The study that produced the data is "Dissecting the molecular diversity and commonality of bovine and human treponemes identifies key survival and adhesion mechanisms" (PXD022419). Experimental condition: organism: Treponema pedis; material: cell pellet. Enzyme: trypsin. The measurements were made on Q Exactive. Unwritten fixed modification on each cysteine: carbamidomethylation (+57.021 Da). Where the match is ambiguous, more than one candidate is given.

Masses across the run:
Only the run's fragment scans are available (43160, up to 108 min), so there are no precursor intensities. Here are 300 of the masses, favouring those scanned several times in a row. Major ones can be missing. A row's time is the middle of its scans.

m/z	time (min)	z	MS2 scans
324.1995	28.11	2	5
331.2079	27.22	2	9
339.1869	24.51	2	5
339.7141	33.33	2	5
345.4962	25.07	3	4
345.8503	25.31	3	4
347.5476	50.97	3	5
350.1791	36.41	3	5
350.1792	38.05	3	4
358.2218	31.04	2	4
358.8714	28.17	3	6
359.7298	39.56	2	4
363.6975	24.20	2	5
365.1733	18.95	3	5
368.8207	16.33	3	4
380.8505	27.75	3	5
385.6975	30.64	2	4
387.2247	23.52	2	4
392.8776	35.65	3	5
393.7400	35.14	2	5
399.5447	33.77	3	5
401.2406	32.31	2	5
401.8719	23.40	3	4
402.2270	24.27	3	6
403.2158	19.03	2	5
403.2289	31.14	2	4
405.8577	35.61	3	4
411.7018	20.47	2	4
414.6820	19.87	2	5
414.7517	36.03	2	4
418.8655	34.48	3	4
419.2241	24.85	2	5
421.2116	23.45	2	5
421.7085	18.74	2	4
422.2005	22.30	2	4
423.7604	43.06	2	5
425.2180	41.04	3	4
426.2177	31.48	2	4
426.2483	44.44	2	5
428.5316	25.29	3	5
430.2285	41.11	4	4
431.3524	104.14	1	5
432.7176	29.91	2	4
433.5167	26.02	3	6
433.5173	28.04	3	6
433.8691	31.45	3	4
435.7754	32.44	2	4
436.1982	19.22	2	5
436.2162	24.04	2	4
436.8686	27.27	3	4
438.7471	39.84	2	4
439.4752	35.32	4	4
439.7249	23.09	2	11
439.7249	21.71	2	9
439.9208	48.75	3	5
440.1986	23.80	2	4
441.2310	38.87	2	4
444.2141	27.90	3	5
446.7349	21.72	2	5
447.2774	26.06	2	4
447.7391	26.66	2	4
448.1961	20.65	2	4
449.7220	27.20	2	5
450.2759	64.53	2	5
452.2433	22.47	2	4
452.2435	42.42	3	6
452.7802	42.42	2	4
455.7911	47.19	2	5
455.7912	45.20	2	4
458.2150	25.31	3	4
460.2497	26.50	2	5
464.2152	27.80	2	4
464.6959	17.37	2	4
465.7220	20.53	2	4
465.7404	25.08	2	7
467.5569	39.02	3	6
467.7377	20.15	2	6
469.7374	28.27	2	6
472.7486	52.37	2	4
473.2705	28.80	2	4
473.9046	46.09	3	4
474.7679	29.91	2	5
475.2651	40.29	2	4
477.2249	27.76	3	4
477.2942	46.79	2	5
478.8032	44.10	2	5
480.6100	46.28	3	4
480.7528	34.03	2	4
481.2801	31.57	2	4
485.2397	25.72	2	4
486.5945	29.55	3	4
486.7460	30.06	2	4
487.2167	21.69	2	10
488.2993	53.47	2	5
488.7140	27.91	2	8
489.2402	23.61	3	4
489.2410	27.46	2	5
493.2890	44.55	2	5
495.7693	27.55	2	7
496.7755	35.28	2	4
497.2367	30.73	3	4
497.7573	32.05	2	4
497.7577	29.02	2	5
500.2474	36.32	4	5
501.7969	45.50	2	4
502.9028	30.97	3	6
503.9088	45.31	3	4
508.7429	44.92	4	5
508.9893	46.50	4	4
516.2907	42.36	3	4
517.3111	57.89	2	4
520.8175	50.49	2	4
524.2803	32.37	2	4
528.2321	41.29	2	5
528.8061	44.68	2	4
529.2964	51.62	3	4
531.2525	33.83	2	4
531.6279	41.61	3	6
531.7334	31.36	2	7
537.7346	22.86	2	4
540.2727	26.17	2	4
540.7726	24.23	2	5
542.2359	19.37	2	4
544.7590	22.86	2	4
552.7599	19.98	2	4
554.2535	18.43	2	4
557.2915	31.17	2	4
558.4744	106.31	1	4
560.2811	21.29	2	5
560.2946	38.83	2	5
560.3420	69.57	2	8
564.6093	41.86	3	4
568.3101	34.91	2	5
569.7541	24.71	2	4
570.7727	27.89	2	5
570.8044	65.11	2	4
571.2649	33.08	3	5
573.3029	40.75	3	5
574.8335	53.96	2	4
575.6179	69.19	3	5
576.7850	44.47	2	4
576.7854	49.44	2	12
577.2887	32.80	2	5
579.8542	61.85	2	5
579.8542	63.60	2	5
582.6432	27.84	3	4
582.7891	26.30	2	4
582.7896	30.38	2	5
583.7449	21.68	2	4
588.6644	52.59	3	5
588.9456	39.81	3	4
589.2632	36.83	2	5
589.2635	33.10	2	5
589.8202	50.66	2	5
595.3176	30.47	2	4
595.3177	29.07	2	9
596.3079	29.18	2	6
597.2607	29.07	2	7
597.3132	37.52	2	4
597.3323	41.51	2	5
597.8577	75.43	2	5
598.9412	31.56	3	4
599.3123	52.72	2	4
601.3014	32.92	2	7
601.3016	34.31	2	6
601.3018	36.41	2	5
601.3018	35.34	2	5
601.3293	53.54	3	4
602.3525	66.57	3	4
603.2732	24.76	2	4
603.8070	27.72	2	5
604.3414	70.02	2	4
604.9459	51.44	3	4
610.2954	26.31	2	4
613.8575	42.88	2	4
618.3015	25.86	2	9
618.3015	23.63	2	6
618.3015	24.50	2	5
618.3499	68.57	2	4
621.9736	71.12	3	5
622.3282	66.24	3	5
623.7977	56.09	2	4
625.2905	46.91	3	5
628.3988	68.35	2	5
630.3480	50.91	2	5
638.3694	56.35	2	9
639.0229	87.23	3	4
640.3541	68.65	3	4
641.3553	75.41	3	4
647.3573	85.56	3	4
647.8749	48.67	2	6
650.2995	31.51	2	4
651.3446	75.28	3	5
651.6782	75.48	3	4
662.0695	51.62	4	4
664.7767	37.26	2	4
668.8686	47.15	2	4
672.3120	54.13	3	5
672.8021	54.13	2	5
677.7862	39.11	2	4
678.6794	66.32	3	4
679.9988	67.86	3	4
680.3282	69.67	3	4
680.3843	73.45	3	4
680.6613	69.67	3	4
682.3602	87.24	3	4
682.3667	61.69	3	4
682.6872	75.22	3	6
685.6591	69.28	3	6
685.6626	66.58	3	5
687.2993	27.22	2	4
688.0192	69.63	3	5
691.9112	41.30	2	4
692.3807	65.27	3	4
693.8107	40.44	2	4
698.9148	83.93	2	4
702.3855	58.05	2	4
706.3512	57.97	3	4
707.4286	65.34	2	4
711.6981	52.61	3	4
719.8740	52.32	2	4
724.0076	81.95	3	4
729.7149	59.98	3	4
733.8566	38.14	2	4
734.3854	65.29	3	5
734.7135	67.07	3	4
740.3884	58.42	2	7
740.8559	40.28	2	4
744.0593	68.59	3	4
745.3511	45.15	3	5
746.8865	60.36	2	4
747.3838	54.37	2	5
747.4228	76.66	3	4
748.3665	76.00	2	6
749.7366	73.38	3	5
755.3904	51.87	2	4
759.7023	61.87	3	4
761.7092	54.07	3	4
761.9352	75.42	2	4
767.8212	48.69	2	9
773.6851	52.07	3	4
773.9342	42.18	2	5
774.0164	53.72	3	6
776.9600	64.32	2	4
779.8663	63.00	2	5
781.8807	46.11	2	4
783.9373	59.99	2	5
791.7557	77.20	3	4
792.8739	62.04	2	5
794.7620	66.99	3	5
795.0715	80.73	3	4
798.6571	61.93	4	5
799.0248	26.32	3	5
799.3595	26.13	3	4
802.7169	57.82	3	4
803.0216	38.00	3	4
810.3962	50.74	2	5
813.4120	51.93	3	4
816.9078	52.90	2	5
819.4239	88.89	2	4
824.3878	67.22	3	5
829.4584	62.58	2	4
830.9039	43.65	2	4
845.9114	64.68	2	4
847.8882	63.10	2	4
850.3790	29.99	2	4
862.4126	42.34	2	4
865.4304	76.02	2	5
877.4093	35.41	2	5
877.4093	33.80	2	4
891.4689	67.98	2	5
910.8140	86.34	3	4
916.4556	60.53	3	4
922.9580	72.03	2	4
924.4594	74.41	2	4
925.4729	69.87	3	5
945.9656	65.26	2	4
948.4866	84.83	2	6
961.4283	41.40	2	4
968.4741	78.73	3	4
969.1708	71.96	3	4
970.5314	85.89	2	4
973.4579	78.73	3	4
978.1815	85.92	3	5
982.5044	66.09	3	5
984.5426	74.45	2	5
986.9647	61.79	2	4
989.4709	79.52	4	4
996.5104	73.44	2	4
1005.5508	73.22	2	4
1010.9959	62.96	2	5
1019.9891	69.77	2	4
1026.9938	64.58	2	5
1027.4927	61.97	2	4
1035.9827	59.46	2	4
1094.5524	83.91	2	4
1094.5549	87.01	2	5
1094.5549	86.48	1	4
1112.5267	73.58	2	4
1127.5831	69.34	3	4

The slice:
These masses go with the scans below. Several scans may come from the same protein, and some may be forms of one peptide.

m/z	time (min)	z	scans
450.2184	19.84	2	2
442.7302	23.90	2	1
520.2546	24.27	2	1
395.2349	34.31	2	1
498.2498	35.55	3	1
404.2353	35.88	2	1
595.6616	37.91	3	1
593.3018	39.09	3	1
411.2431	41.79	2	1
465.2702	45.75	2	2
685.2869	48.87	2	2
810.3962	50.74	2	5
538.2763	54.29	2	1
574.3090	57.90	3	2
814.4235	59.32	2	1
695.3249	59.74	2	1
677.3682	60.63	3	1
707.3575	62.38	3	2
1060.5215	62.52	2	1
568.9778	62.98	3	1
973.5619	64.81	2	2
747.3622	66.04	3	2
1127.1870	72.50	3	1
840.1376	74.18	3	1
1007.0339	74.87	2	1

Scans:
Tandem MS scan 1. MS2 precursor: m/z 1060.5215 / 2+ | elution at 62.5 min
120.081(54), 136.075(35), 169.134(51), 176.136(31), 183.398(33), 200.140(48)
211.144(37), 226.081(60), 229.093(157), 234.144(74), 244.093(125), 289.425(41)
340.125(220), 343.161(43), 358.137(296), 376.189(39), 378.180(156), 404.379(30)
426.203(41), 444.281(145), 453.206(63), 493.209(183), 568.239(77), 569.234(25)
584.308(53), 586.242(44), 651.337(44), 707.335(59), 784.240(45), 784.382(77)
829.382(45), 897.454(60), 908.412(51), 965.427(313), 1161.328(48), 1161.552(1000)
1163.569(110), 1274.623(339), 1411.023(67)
Top candidate: ENNLDFILPVGGGSTIDCAK - 99%
Marked peaks:
- 120.08: immonium F
- 200.14: y(2)-H2O
- 211.14: LP internal
- 226.08: b(2)-H2O
- 229.09: NN internal
- 244.09: b(2)
- 340.13: b(3)-H2O
- 343.16: NLD internal
- 358.14: b(3)
- 378.18: y(3)
- 453.21: b(4)-H2O
- 493.21: y(4)
- 568.24: b(5)-H2O
- 586.24: b(5)
- 707.34: y(6)
- 829.38: b(7)-NH3
- 908.41: y(9)
- 965.43: y(10)
- 1161.55: y(12)
- 1274.62: y(13)

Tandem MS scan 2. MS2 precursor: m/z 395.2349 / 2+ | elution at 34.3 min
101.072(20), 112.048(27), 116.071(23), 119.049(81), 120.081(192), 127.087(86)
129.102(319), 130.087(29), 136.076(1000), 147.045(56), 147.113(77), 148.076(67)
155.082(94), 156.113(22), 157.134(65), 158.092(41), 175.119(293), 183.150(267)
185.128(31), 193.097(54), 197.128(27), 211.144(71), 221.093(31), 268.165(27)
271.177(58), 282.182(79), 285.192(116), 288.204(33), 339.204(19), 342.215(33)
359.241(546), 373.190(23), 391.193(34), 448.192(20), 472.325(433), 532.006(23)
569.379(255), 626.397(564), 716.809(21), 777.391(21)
Top candidate: YGPIAIR - 99%
Marked peaks:
- 127.09: GP-CO internal
- 136.08: immonium Y
- 155.08: GP internal
- 157.13: IA-CO internal
- 158.09: y(1)-NH3
- 175.12: y(1)
- 183.15: PI-CO internal
- 185.13: IA internal
- 193.10: a(2)
- 211.14: PI internal
- 221.09: b(2)
- 268.17: GPI internal
- 271.18: y(2)-NH3
- 282.18: PIA internal
- 285.19: y(5)++
- 288.20: y(2)
- 339.20: GPIA internal
- 342.22: y(3)-NH3
- 359.24: y(3)
- 472.33: y(4)
- 569.38: y(5)
- 626.40: y(6)

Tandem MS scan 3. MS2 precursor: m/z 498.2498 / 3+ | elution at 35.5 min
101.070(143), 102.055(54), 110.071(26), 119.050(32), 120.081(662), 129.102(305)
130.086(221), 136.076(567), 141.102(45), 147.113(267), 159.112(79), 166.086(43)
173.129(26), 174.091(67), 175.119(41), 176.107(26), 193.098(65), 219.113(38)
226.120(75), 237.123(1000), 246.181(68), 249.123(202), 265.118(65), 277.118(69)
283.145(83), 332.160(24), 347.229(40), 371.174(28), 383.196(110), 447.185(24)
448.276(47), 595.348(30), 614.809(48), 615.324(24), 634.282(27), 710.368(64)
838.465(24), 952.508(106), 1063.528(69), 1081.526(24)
Top candidate: TYFENKDFTTVK - 99%
Marked peaks:
- 102.06: immonium E
- 120.08: immonium F
- 129.10: y(1)-H2O
- 130.09: y(1)-NH3
- 136.08: immonium Y
- 147.11: y(1)
- 237.12: a(2)
- 246.18: y(2)
- 249.12: FT internal
- 265.12: b(2)
- 277.12: FE internal
- 347.23: y(3)
- 448.28: y(4)
- 595.35: y(5)
- 614.81: y(10)++
- 710.37: y(6)
- 838.47: y(7)
- 952.51: y(8)

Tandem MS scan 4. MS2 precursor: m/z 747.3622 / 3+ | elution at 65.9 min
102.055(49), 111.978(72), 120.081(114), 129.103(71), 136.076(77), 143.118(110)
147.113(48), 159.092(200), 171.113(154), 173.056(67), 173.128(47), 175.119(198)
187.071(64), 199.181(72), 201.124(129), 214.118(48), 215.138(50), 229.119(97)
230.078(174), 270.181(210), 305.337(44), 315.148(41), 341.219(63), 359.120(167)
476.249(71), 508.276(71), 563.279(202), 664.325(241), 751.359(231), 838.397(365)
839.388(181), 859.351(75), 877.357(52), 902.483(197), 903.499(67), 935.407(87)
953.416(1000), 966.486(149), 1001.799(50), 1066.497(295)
Top candidate: DGGEINFGSIALIDSSTSTAER - 99%
Marked peaks:
- 102.06: immonium E
- 120.08: immonium F
- 173.06: b(2)
- 173.13: SI-CO internal
- 175.12: y(1)
- 187.07: GE internal
- 201.12: SI internal
- 229.12: ID internal
- 230.08: b(3)
- 359.12: b(4)
- 476.25: y(4)
- 563.28: y(5)
- 664.33: y(6)
- 751.36: y(7)
- 838.40: y(8)
- 859.35: b(9)-H2O
- 935.41: y(9)-H2O
- 953.42: y(9)
- 1066.50: y(10)

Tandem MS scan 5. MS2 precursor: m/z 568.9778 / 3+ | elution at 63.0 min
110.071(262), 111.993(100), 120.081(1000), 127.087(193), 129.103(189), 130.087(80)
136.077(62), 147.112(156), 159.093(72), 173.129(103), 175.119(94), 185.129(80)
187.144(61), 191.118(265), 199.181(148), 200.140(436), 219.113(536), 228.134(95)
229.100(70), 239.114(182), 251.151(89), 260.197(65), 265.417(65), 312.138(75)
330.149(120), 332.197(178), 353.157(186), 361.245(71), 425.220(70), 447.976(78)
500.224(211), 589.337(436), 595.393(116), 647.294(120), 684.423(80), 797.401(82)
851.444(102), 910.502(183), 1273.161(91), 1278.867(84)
Top candidate: THNFFVSLGIPMTLK - 99%
Marked peaks:
- 110.07: immonium H
- 120.08: immonium F
- 129.10: y(1)-H2O
- 130.09: y(1)-NH3
- 147.11: y(1)
- 229.10: PM internal
- 239.11: b(2)
- 260.20: y(2)
- 312.14: PMT-H2O internal
- 330.15: PMT internal
- 353.16: b(3)
- 361.25: y(3)
- 500.22: b(4)
- 589.34: y(5)
- 647.29: b(5)

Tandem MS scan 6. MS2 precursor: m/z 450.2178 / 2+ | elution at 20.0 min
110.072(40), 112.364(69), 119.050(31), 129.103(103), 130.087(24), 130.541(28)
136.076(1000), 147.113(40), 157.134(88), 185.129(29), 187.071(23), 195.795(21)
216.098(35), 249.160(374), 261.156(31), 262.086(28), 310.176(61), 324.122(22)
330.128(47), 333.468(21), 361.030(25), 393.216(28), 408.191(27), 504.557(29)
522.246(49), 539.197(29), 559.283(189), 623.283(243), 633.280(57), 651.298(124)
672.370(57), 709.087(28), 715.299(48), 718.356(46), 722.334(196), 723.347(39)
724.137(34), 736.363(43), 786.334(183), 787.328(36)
Top candidate: YLTNM(+15.99)NK - 80%
Marked peaks:
- 129.10: y(1)-H2O
- 130.09: y(1)-NH3
- 136.08: immonium Y
- 147.11: y(1)
- 216.10: TN internal
- 249.16: a(2)
- 261.16: y(2)
- 262.09: NM(+15.99) internal
- 408.19: y(3)
- 559.28: y(5)-CH4SO
- 623.28: y(5)
- 672.37: y(6)-CH4SO
- 718.36: y(6)-H2O
- 736.36: y(6)

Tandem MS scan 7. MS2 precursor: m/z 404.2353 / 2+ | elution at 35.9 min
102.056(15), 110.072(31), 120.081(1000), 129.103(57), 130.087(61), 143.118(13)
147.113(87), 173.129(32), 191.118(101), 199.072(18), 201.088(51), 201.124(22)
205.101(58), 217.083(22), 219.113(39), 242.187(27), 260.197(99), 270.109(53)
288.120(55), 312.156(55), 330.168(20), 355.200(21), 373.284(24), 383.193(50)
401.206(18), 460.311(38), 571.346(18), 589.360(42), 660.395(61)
Top candidate: FAESILK - 99%
Marked peaks:
- 102.06: immonium E
- 120.08: immonium F
- 129.10: y(1)-H2O
- 130.09: y(1)-NH3
- 147.11: y(1)
- 173.13: SI-CO internal
- 191.12: a(2)
- 199.07: ES-H2O internal
- 201.09: AE internal
- 201.12: SI internal
- 217.08: ES internal
- 219.11: b(2)
- 242.19: y(2)-H2O
- 260.20: y(2)
- 270.11: AES-H2O internal
- 288.12: AES internal
- 312.16: ESI-H2O internal
- 330.17: ESI internal
- 373.28: y(3)
- 401.21: AESI internal
- 460.31: y(4)
- 571.35: y(5)-H2O
- 589.36: y(5)
- 660.40: y(6)

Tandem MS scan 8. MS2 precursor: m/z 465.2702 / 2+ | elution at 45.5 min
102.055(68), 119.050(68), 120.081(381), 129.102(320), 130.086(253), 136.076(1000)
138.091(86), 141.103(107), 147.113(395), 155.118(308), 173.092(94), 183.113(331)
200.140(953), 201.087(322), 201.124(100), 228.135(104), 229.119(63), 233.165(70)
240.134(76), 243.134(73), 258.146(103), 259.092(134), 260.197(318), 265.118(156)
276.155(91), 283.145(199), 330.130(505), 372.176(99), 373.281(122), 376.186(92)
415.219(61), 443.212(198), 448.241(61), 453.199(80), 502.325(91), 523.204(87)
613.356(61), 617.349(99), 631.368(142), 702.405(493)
Top candidate: NLAEEILK - 99%
Marked peaks:
- 102.06: immonium E
- 129.10: y(1)-H2O
- 130.09: y(1)-NH3
- 147.11: y(1)
- 200.14: a(2)
- 228.14: b(2)
- 260.20: y(2)
- 330.13: AEE internal
- 372.18: EEI internal
- 373.28: y(3)
- 443.21: LAEE internal
- 502.33: y(4)
- 613.36: y(5)-H2O
- 631.37: y(5)
- 702.41: y(6)

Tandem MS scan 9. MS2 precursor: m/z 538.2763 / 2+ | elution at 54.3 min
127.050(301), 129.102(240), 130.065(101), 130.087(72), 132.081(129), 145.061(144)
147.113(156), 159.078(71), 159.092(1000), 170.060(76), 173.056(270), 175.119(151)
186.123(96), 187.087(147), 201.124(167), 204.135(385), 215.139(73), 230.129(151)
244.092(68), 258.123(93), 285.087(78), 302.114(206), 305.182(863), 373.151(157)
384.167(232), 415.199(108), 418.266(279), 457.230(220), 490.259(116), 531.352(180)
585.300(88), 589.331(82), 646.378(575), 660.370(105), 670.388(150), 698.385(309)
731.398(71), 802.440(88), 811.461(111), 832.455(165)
Top candidate: GDAWDIITGK - 99%
Marked peaks:
- 129.10: y(1)-H2O
- 130.09: y(1)-NH3
- 145.06: a(2)
- 147.11: y(1)
- 159.08: TG internal
- 159.09: immonium W
- 173.06: b(2)
- 186.12: y(2)-H2O
- 204.14: y(2)
- 215.14: IT internal
- 230.13: AW-CO internal
- 244.09: b(3)
- 258.12: AW internal
- 302.11: WD internal
- 305.18: y(3)
- 373.15: DAW internal
- 415.20: WDI internal
- 418.27: y(4)
- 531.35: y(5)
- 646.38: y(6)
- 832.46: y(7)
Likely co-fragmented peptide: IRDEALIAAAVLSDR, charge 3, m/z 538.31; its peaks: y(1) 175.12, y(4) 490.26, b(5) 585.30, y(5) 589.33, y(6) 660.37, b(6) 698.39, y(8) 802.44

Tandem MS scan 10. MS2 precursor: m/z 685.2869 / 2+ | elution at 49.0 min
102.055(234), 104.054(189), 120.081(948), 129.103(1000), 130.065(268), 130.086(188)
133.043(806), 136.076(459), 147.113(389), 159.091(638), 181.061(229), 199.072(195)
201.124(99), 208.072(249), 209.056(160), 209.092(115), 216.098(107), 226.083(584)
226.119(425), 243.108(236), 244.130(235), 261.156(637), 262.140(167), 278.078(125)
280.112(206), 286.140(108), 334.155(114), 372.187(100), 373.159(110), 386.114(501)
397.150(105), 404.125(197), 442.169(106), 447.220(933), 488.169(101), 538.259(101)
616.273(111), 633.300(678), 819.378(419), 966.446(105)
Top candidate: ENCFWWGENK - 99%
Marked peaks:
- 102.06: a(1)
- 120.08: immonium F
- 129.10: y(1)-H2O
- 130.09: y(1)-NH3
- 133.04: immonium C(cam)
- 147.11: y(1)
- 159.09: immonium W
- 216.10: a(2)
- 226.08: b(2)-H2O
- 244.13: y(2)-NH3
- 261.16: y(2)
- 334.16: FW internal
- 372.19: y(3)-H2O
- 386.11: b(3)-H2O
- 404.13: b(3)
- 447.22: y(4)
- 616.27: y(5)-NH3
- 633.30: y(5)
- 819.38: y(6)
- 966.45: y(7)

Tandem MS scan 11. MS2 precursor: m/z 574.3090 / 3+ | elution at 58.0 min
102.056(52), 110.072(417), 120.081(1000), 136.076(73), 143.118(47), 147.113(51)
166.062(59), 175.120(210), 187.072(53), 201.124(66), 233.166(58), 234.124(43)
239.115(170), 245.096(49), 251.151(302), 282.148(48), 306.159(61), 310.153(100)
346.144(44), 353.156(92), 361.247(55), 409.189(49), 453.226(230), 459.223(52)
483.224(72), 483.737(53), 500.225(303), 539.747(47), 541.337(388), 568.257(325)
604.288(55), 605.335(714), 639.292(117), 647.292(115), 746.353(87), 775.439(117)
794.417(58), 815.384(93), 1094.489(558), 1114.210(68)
Against scan 5, the neutral mass is about 15.99 Da heavier. The peaks in common include that scan's b(2), b(3), b(4), b(5), y(1) and y(3). Shifted by that mass: that scan's y(5) to 605.34.
Top candidate: THNFFVSLGIPM(+15.99)TLK - 99%
Marked peaks:
- 110.07: immonium H
- 120.08: immonium F
- 147.11: y(1)
- 201.12: SL internal
- 239.12: b(2)
- 245.10: PM(+15.99) internal
- 346.14: PM(+15.99)T internal
- 353.16: b(3)
- 361.25: y(3)
- 409.19: NFF internal
- 500.23: b(4)
- 541.34: y(5)-CH4SO
- 605.34: y(5)
- 647.29: b(5)
- 746.35: b(6)
- 775.44: y(7)
- 815.38: b(7)-H2O

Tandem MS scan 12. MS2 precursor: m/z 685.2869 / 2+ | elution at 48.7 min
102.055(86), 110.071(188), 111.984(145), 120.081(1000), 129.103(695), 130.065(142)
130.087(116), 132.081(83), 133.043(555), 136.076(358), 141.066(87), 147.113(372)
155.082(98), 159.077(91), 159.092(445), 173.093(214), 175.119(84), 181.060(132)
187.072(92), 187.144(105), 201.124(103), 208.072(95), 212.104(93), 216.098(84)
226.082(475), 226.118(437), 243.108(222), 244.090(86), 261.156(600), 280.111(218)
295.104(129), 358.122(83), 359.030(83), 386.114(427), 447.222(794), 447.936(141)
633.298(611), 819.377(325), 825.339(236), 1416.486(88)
Same precursor as scan 10 and at about the same time. Recurring here: that scan's y(1), y(2), y(4), y(5) and y(6).
Top candidate: ENCFWWGENK - 99%
Marked peaks:
- 102.06: a(1)
- 120.08: immonium F
- 129.10: y(1)-H2O
- 130.09: y(1)-NH3
- 133.04: immonium C(cam)
- 147.11: y(1)
- 159.08: GE-CO internal
- 159.09: immonium W
- 187.07: GE internal
- 216.10: a(2)
- 226.08: b(2)-H2O
- 244.09: b(2)
- 261.16: y(2)
- 386.11: b(3)-H2O
- 447.22: y(4)
- 633.30: y(5)
- 819.38: y(6)

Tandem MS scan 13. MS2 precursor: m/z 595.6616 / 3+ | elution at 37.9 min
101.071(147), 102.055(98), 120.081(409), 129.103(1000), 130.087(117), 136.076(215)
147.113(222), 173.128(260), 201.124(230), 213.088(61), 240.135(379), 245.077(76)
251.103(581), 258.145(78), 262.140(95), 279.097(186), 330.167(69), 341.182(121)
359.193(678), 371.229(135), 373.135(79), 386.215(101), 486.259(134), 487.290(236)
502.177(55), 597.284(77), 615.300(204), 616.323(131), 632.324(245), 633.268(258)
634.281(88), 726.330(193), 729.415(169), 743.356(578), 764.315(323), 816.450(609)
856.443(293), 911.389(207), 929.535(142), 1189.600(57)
Top candidate: KLEDEQILSLEKPDK - 98%
Marked peaks:
- 101.07: immonium Q
- 102.06: immonium E
- 129.10: y(1)-H2O
- 130.09: y(1)-NH3
- 147.11: y(1)
- 173.13: LS-CO internal
- 201.12: LS internal
- 213.09: PD internal
- 240.14: EK-H2O internal
- 245.08: ED internal
- 258.15: EK internal
- 262.14: y(2)
- 330.17: SLE internal
- 341.18: y(3)-H2O
- 359.19: y(3)
- 371.23: b(3)
- 373.14: DEQ internal
- 486.26: b(4)
- 487.29: y(4)
- 502.18: EDEQ internal
- 597.28: b(5)-H2O
- 615.30: b(5)
- 726.33: b(6)-NH3
- 729.42: y(6)
- 743.36: b(6)
- 816.45: y(7)
- 856.44: b(7)
- 929.54: y(8)

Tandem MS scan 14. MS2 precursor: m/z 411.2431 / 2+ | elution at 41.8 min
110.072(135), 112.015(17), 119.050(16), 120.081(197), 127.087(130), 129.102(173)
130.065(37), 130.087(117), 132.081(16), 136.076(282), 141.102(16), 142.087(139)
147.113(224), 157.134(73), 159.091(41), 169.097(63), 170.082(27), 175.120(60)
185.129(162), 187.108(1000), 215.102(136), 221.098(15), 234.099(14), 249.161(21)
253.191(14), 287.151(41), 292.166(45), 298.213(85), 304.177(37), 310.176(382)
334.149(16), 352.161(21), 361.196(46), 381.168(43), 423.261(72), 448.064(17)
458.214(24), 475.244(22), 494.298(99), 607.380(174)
Top candidate: DVLAIYK - 99%
Marked peaks:
- 129.10: y(1)-H2O
- 130.09: y(1)-NH3
- 136.08: immonium Y
- 147.11: y(1)
- 157.13: LA-CO internal
- 185.13: LA internal
- 187.11: a(2)
- 215.10: b(2)
- 292.17: y(2)-H2O
- 298.21: LAI internal
- 310.18: y(2)
- 423.26: y(3)
- 494.30: y(4)
- 607.38: y(5)

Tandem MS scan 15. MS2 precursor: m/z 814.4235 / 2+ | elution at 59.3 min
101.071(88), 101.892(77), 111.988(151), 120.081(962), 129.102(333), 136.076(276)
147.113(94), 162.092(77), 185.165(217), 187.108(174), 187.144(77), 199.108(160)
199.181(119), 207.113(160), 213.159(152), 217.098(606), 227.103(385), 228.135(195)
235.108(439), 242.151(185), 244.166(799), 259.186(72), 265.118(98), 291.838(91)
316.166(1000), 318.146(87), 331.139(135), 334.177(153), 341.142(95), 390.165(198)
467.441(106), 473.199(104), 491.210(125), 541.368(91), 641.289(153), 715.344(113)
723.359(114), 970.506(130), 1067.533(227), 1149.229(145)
Top candidate: FSVLNPEYTFSVPK - 90%
Marked peaks:
- 120.08: immonium F
- 129.10: y(1)-H2O
- 136.08: immonium Y
- 147.11: y(1)
- 185.17: VL-CO internal
- 187.11: SV internal
- 199.11: PE-CO internal
- 207.11: a(2)
- 213.16: VL internal
- 217.10: b(2)-H2O
- 227.10: PE internal
- 228.14: LN internal
- 235.11: b(2)
- 244.17: y(2)
- 265.12: YT internal
- 316.17: b(3)-H2O
- 334.18: b(3)
- 390.17: PEY internal
- 1067.53: y(9)

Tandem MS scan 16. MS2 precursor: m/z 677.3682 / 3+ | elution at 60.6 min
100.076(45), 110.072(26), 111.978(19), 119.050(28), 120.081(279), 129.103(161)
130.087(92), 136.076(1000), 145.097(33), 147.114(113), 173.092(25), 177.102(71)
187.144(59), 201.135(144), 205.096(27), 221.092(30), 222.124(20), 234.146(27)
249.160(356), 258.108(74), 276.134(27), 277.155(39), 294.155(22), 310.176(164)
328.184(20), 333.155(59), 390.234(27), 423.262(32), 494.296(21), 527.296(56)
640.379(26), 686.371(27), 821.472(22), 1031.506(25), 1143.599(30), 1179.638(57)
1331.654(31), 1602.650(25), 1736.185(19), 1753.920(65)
Relative to scan 14, this peptide measures about 1208.61 Da heavier. Shared peaks include scan 14's y(1), y(2), y(3) and y(4).
Top candidate: IYGFQELTEKDVLAIYK - 90%
Marked peaks:
- 120.08: immonium F
- 129.10: y(1)-H2O
- 130.09: y(1)-NH3
- 136.08: immonium Y
- 147.11: y(1)
- 177.10: GF-CO internal
- 205.10: GF internal
- 221.09: YG internal
- 249.16: a(2)
- 258.11: QE internal
- 276.13: FQ internal
- 277.16: b(2)
- 310.18: y(2)
- 328.18: DVL internal
- 333.16: GFQ internal
- 423.26: y(3)
- 494.30: y(4)
- 821.47: y(7)
- 1753.92: y(15)

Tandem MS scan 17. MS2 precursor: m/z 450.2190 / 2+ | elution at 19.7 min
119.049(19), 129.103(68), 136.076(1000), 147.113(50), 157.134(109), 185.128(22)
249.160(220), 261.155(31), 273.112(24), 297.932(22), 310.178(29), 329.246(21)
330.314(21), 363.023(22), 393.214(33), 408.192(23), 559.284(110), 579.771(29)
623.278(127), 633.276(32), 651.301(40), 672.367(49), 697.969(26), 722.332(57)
Top candidate: YLTNM(+15.99)NK - 75%
Marked peaks:
- 129.10: y(1)-H2O
- 136.08: immonium Y
- 147.11: y(1)
- 249.16: a(2)
- 261.16: y(2)
- 408.19: y(3)
- 559.28: y(5)-CH4SO
- 623.28: y(5)
- 672.37: y(6)-CH4SO

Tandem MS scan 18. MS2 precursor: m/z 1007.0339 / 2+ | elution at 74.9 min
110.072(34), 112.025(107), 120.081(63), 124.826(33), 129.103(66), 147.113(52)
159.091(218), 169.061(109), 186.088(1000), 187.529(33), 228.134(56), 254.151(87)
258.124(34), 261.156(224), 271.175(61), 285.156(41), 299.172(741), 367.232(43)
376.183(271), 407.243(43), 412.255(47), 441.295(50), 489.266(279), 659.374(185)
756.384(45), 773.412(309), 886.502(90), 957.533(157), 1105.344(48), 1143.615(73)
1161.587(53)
Top candidate: ANLLWANSWAINGLLDGGK - 99%
Marked peaks:
- 129.10: y(1)-H2O
- 147.11: y(1)
- 159.09: immonium W
- 169.06: b(2)-NH3
- 186.09: b(2)
- 228.13: NL internal
- 258.12: WA internal
- 261.16: y(3)
- 271.18: a(3)
- 285.16: ING internal
- 299.17: b(3)
- 376.18: y(4)
- 412.26: b(4)
- 489.27: y(5)
- 659.37: y(7)
- 756.38: y(8)-NH3
- 773.41: y(8)
- 886.50: y(9)
- 957.53: y(10)
- 1143.62: y(11)

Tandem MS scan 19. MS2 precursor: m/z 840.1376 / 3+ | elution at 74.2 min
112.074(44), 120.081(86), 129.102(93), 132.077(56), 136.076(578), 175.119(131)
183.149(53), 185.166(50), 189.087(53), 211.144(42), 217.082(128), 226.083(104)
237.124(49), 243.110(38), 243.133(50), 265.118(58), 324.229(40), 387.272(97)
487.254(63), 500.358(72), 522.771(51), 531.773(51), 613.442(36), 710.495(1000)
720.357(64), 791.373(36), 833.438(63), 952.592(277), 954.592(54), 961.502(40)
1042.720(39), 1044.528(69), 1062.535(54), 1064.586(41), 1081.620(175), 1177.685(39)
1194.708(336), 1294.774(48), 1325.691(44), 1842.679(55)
Top candidate: TDIDKFLQTYVLENQPIIIVR - 99%
Marked peaks:
- 120.08: immonium F
- 136.08: immonium Y
- 175.12: y(1)
- 183.15: PI-CO internal
- 189.09: a(2)
- 211.14: PI internal
- 217.08: b(2)
- 237.12: TY-CO internal
- 243.11: NQ internal
- 243.13: LE internal
- 265.12: TY internal
- 324.23: PII internal
- 387.27: y(3)
- 500.36: y(4)
- 522.77: b(9)-H2O++
- 531.77: b(9)++
- 613.44: y(5)
- 710.50: y(6)
- 720.36: b(6)
- 833.44: b(7)
- 952.59: y(8)
- 961.50: b(8)
- 1044.53: b(9)-H2O
- 1062.54: b(9)
- 1081.62: y(9)
- 1177.69: y(10)-NH3
- 1194.71: y(10)

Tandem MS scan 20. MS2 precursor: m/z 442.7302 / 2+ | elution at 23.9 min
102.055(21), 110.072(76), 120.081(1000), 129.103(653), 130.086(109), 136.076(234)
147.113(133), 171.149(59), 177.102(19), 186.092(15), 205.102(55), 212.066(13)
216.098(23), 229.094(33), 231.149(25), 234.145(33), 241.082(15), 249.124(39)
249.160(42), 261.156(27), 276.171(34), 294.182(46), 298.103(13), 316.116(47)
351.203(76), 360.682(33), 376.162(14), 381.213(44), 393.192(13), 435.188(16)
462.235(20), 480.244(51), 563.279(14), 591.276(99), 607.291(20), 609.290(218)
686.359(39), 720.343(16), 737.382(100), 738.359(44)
Top candidate: FKEEGFK - 99%
Marked peaks:
- 102.06: immonium E
- 120.08: immonium F
- 129.10: y(1)-H2O
- 130.09: y(1)-NH3
- 147.11: y(1)
- 276.17: b(2)
- 294.18: y(2)
- 298.10: EEG-H2O internal
- 316.12: EEG internal
- 351.20: y(3)
- 360.68: y(6)-NH3++
- 462.24: y(4)-H2O
- 480.24: y(4)
- 563.28: a(5)
- 591.28: b(5)
- 609.29: y(5)
- 720.34: b(6)-H2O
- 737.38: y(6)

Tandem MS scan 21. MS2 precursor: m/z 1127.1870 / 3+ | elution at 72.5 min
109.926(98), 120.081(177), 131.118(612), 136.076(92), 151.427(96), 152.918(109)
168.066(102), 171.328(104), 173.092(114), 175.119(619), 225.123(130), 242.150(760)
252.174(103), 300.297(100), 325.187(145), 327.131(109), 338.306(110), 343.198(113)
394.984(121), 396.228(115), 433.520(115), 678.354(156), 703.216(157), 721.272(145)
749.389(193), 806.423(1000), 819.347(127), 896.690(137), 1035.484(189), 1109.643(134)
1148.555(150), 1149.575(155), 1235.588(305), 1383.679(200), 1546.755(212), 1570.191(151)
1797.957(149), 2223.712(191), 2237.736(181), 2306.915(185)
Top candidate: IQTAAGTADIMSHTFECYFSLNDGAFLQDR - 90%
Marked peaks:
- 120.08: immonium F
- 136.08: immonium Y
- 173.09: TA internal
- 175.12: y(1)
- 225.12: b(2)-NH3
- 242.15: b(2)
- 325.19: b(3)-H2O
- 343.20: b(3)
- 396.23: b(4)-H2O
- 678.35: y(5)
- 749.39: y(6)
- 806.42: y(7)
- 1035.48: y(9)
- 1148.56: y(10)
- 1235.59: y(11)

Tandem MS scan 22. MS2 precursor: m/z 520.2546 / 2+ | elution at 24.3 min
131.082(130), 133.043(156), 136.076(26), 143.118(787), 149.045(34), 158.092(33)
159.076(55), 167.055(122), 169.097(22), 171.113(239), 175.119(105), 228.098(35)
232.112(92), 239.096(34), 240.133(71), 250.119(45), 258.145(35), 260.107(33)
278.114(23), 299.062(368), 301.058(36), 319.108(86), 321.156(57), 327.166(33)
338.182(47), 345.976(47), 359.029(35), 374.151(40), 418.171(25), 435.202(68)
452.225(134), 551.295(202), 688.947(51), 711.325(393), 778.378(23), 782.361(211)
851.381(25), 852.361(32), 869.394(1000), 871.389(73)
Top candidate: AVSACVNYR - 99%
Marked peaks:
- 131.08: SA-CO internal
- 133.04: immonium C(cam)
- 136.08: immonium Y
- 143.12: a(2)
- 158.09: y(1)-NH3
- 159.08: SA internal
- 171.11: b(2)
- 175.12: y(1)
- 232.11: CV-CO internal
- 240.13: b(3)-H2O
- 250.12: NY-CO internal
- 258.15: b(3)
- 260.11: CV internal
- 278.11: NY internal
- 319.11: SAC internal
- 321.16: y(2)-NH3
- 338.18: y(2)
- 374.15: CVN internal
- 435.20: y(7)++
- 452.23: y(3)
- 551.30: y(4)
- 711.33: y(5)
- 782.36: y(6)
- 851.38: y(7)-H2O
- 852.36: y(7)-NH3
- 869.39: y(7)

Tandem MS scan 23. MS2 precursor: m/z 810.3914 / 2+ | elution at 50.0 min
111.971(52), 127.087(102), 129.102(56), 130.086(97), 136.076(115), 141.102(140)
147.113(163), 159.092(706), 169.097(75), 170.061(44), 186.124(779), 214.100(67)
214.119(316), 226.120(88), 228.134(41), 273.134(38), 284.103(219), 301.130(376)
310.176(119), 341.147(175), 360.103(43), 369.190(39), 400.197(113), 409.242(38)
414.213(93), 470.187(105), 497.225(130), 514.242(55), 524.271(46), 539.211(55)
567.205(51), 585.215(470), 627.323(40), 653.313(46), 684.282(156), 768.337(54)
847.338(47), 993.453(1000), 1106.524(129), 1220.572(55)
Top candidate: NVWNLPQDEDVYK - 99%
Marked peaks:
- 129.10: y(1)-H2O
- 130.09: y(1)-NH3
- 136.08: immonium Y
- 147.11: y(1)
- 159.09: immonium W
- 186.12: a(2)
- 214.12: b(2)
- 226.12: PQ internal
- 228.13: NL internal
- 273.13: WN-CO internal
- 301.13: WN internal
- 310.18: y(2)
- 341.15: PQD internal
- 360.10: DED internal
- 400.20: b(3)
- 409.24: y(3)
- 414.21: WNL internal
- 470.19: PQDE internal
- 497.23: y(8)++
- 514.24: b(4)
- 524.27: y(4)
- 585.22: PQDED internal
- 627.32: b(5)
- 653.31: y(5)
- 684.28: PQDEDV internal
- 768.34: y(6)
- 993.45: y(8)
- 1106.52: y(9)
- 1220.57: y(10)

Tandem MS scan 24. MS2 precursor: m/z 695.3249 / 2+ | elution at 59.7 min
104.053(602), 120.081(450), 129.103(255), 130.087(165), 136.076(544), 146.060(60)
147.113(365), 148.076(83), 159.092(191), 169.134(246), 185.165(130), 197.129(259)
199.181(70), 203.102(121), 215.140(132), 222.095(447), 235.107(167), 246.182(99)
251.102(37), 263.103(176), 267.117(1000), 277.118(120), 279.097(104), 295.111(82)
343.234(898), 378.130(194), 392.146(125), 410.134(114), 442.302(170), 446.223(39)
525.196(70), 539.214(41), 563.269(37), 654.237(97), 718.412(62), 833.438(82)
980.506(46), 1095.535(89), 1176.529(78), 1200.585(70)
Top candidate: MYDFDFEVPVK - 99%
Marked peaks:
- 104.05: immonium M
- 120.08: immonium F
- 129.10: y(1)-H2O
- 130.09: y(1)-NH3
- 136.08: immonium Y
- 147.11: y(1)
- 169.13: VP-CO internal
- 197.13: VP internal
- 235.11: DF-CO internal
- 246.18: y(2)
- 251.10: YD-CO internal
- 263.10: DF internal
- 267.12: a(2)
- 277.12: FE internal
- 279.10: YD internal
- 295.11: b(2)
- 343.23: y(3)
- 378.13: DFD internal
- 392.15: DFE internal
- 410.13: b(3)
- 442.30: y(4)
- 525.20: DFDF internal
- 539.21: FDFE internal
- 718.41: y(6)
- 833.44: y(7)
- 980.51: y(8)
- 1095.54: y(9)

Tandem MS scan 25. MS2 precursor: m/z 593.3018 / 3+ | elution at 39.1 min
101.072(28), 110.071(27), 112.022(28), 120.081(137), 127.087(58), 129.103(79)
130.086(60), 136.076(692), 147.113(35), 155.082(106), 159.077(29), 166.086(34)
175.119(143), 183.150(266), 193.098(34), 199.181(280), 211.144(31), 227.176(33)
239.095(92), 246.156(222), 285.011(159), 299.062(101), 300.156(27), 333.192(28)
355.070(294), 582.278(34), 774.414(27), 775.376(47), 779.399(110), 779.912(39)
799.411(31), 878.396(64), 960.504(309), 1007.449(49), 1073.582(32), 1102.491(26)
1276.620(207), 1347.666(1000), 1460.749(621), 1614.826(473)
Top candidate: none found

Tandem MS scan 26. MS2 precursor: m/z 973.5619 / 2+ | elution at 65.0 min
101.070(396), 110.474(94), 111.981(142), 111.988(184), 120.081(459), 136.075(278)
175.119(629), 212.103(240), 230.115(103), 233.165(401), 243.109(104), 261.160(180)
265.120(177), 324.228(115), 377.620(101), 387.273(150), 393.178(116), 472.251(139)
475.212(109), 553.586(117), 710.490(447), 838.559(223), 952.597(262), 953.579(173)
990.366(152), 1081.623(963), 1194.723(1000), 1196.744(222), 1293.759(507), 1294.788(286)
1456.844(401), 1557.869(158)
Against scan 19, this peptide measures about 572.28 Da lighter. Shared peaks include that scan's y(1), y(3), y(6), y(8), y(9) and y(10). Moved by the same mass: that scan's b(7) to 261.16 (b(2) here).
Top candidate: FLQTYVLENQPIIIVR - 99%
Marked peaks:
- 101.07: immonium Q
- 120.08: immonium F
- 136.08: immonium Y
- 175.12: y(1)
- 212.10: QT-H2O internal
- 230.12: QT internal
- 233.17: a(2)
- 243.11: NQ internal
- 261.16: b(2)
- 265.12: TY internal
- 324.23: PII internal
- 387.27: y(3)
- 393.18: QTY internal
- 472.25: b(4)-H2O
- 710.49: y(6)
- 838.56: y(7)
- 952.60: y(8)
- 1081.62: y(9)
- 1194.72: y(10)
- 1456.84: y(12)

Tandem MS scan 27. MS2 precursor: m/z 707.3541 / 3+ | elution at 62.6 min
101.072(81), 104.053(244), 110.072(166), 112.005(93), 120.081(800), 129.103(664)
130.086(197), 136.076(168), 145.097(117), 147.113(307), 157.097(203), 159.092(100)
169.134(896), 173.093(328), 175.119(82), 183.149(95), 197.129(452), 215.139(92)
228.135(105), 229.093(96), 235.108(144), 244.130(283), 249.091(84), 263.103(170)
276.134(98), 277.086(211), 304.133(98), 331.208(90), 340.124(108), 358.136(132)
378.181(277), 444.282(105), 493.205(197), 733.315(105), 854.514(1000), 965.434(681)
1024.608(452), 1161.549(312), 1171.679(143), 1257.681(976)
The same neutral mass as scan 1, at another charge and at about the same time. The peaks in common include scan 1's b(3), y(3), y(4), y(10) and y(12).
Top candidate: ENNLDFILPVGGGSTIDCAK - 90%
Marked peaks:
- 120.08: immonium F
- 129.10: y(1)-H2O
- 130.09: y(1)-NH3
- 147.11: y(1)
- 340.12: b(3)-H2O
- 358.14: b(3)
- 378.18: y(3)
- 493.21: y(4)
- 733.32: b(6)
- 965.43: y(10)
- 1161.55: y(12)

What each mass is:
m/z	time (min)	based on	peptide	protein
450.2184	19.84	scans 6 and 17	YLTNM(+15.99)NK (uncertain)	Peptidase M16 domain-containing protein (S6A825), if the peptide is right
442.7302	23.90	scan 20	FKEEGFK	Peptidase M16 domain-containing protein (S6A825)
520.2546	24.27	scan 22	AVSACVNYR	Iron-containing alcohol dehydrogenase (S5ZP92)
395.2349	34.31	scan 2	YGPIAIR	Iron-containing alcohol dehydrogenase (S5ZP92)
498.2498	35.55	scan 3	TYFENKDFTTVK	Peptidase M16 domain-containing protein (S6A825)
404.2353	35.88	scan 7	FAESILK	Iron-containing alcohol dehydrogenase (S5ZP92)
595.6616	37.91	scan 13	KLEDEQILSLEKPDK	Peptidase M16 domain-containing protein (S6A825)
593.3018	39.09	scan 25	unknown	-
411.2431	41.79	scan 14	DVLAIYK	Iron-containing alcohol dehydrogenase (S5ZP92)
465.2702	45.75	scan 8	NLAEEILK	Iron-containing alcohol dehydrogenase (S5ZP92)
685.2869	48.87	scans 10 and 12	ENCFWWGENK	Peptidase M16 domain-containing protein (S6A825)
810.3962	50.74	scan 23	NVWNLPQDEDVYK	Iron-containing alcohol dehydrogenase (S5ZP92)
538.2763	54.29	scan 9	GDAWDIITGK	Iron-containing alcohol dehydrogenase (S5ZP92)
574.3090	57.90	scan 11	THNFFVSLGIPM(+15.99)TLK	Iron-containing alcohol dehydrogenase (S5ZP92)
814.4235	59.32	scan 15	FSVLNPEYTFSVPK	Iron-containing alcohol dehydrogenase (S5ZP92)
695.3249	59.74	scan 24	MYDFDFEVPVK	Iron-containing alcohol dehydrogenase (S5ZP92)
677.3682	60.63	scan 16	IYGFQELTEKDVLAIYK	Iron-containing alcohol dehydrogenase (S5ZP92)
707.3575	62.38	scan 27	ENNLDFILPVGGGSTIDCAK	Iron-containing alcohol dehydrogenase (S5ZP92)
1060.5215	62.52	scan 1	ENNLDFILPVGGGSTIDCAK	Iron-containing alcohol dehydrogenase (S5ZP92)
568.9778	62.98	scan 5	THNFFVSLGIPMTLK	Iron-containing alcohol dehydrogenase (S5ZP92)
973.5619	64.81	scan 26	FLQTYVLENQPIIIVR	Peptidase M16 domain-containing protein (S6A825)
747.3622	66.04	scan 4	DGGEINFGSIALIDSSTSTAER	Peptidase M16 domain-containing protein (S6A825)
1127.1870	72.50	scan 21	IQTAAGTADIMSHTFECYFSLNDGAFLQDR	Iron-containing alcohol dehydrogenase (S5ZP92)
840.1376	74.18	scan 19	TDIDKFLQTYVLENQPIIIVR	Peptidase M16 domain-containing protein (S6A825)
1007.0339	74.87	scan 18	ANLLWANSWAINGLLDGGK	Iron-containing alcohol dehydrogenase (S5ZP92)

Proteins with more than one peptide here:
- Scans 1, 2, 5, 7, 8, 9, 11, 14, 15, 16, 18, 21, 22, 23, 24 and 27: 14 peptides of Iron-containing alcohol dehydrogenase (TPE_1963, S5ZP92, Treponema pedis). These scans cover residues 5-15, 25-32, 90-128, 176-226, 231-237, 246-264, 315-327, 336-350 and 376-392 of its 395 residues.
- Scans 3, 4, 10, 12, 13, 19, 20 and 26: 7 peptides of Peptidase M16 domain-containing protein (TPE_0593, S6A825, Treponema pedis). These scans cover residues 340-361, 381-392, 394-408, 438-458, 471-477 and 482-491 of its 491 residues. Scans 6 and 17 may belong here too.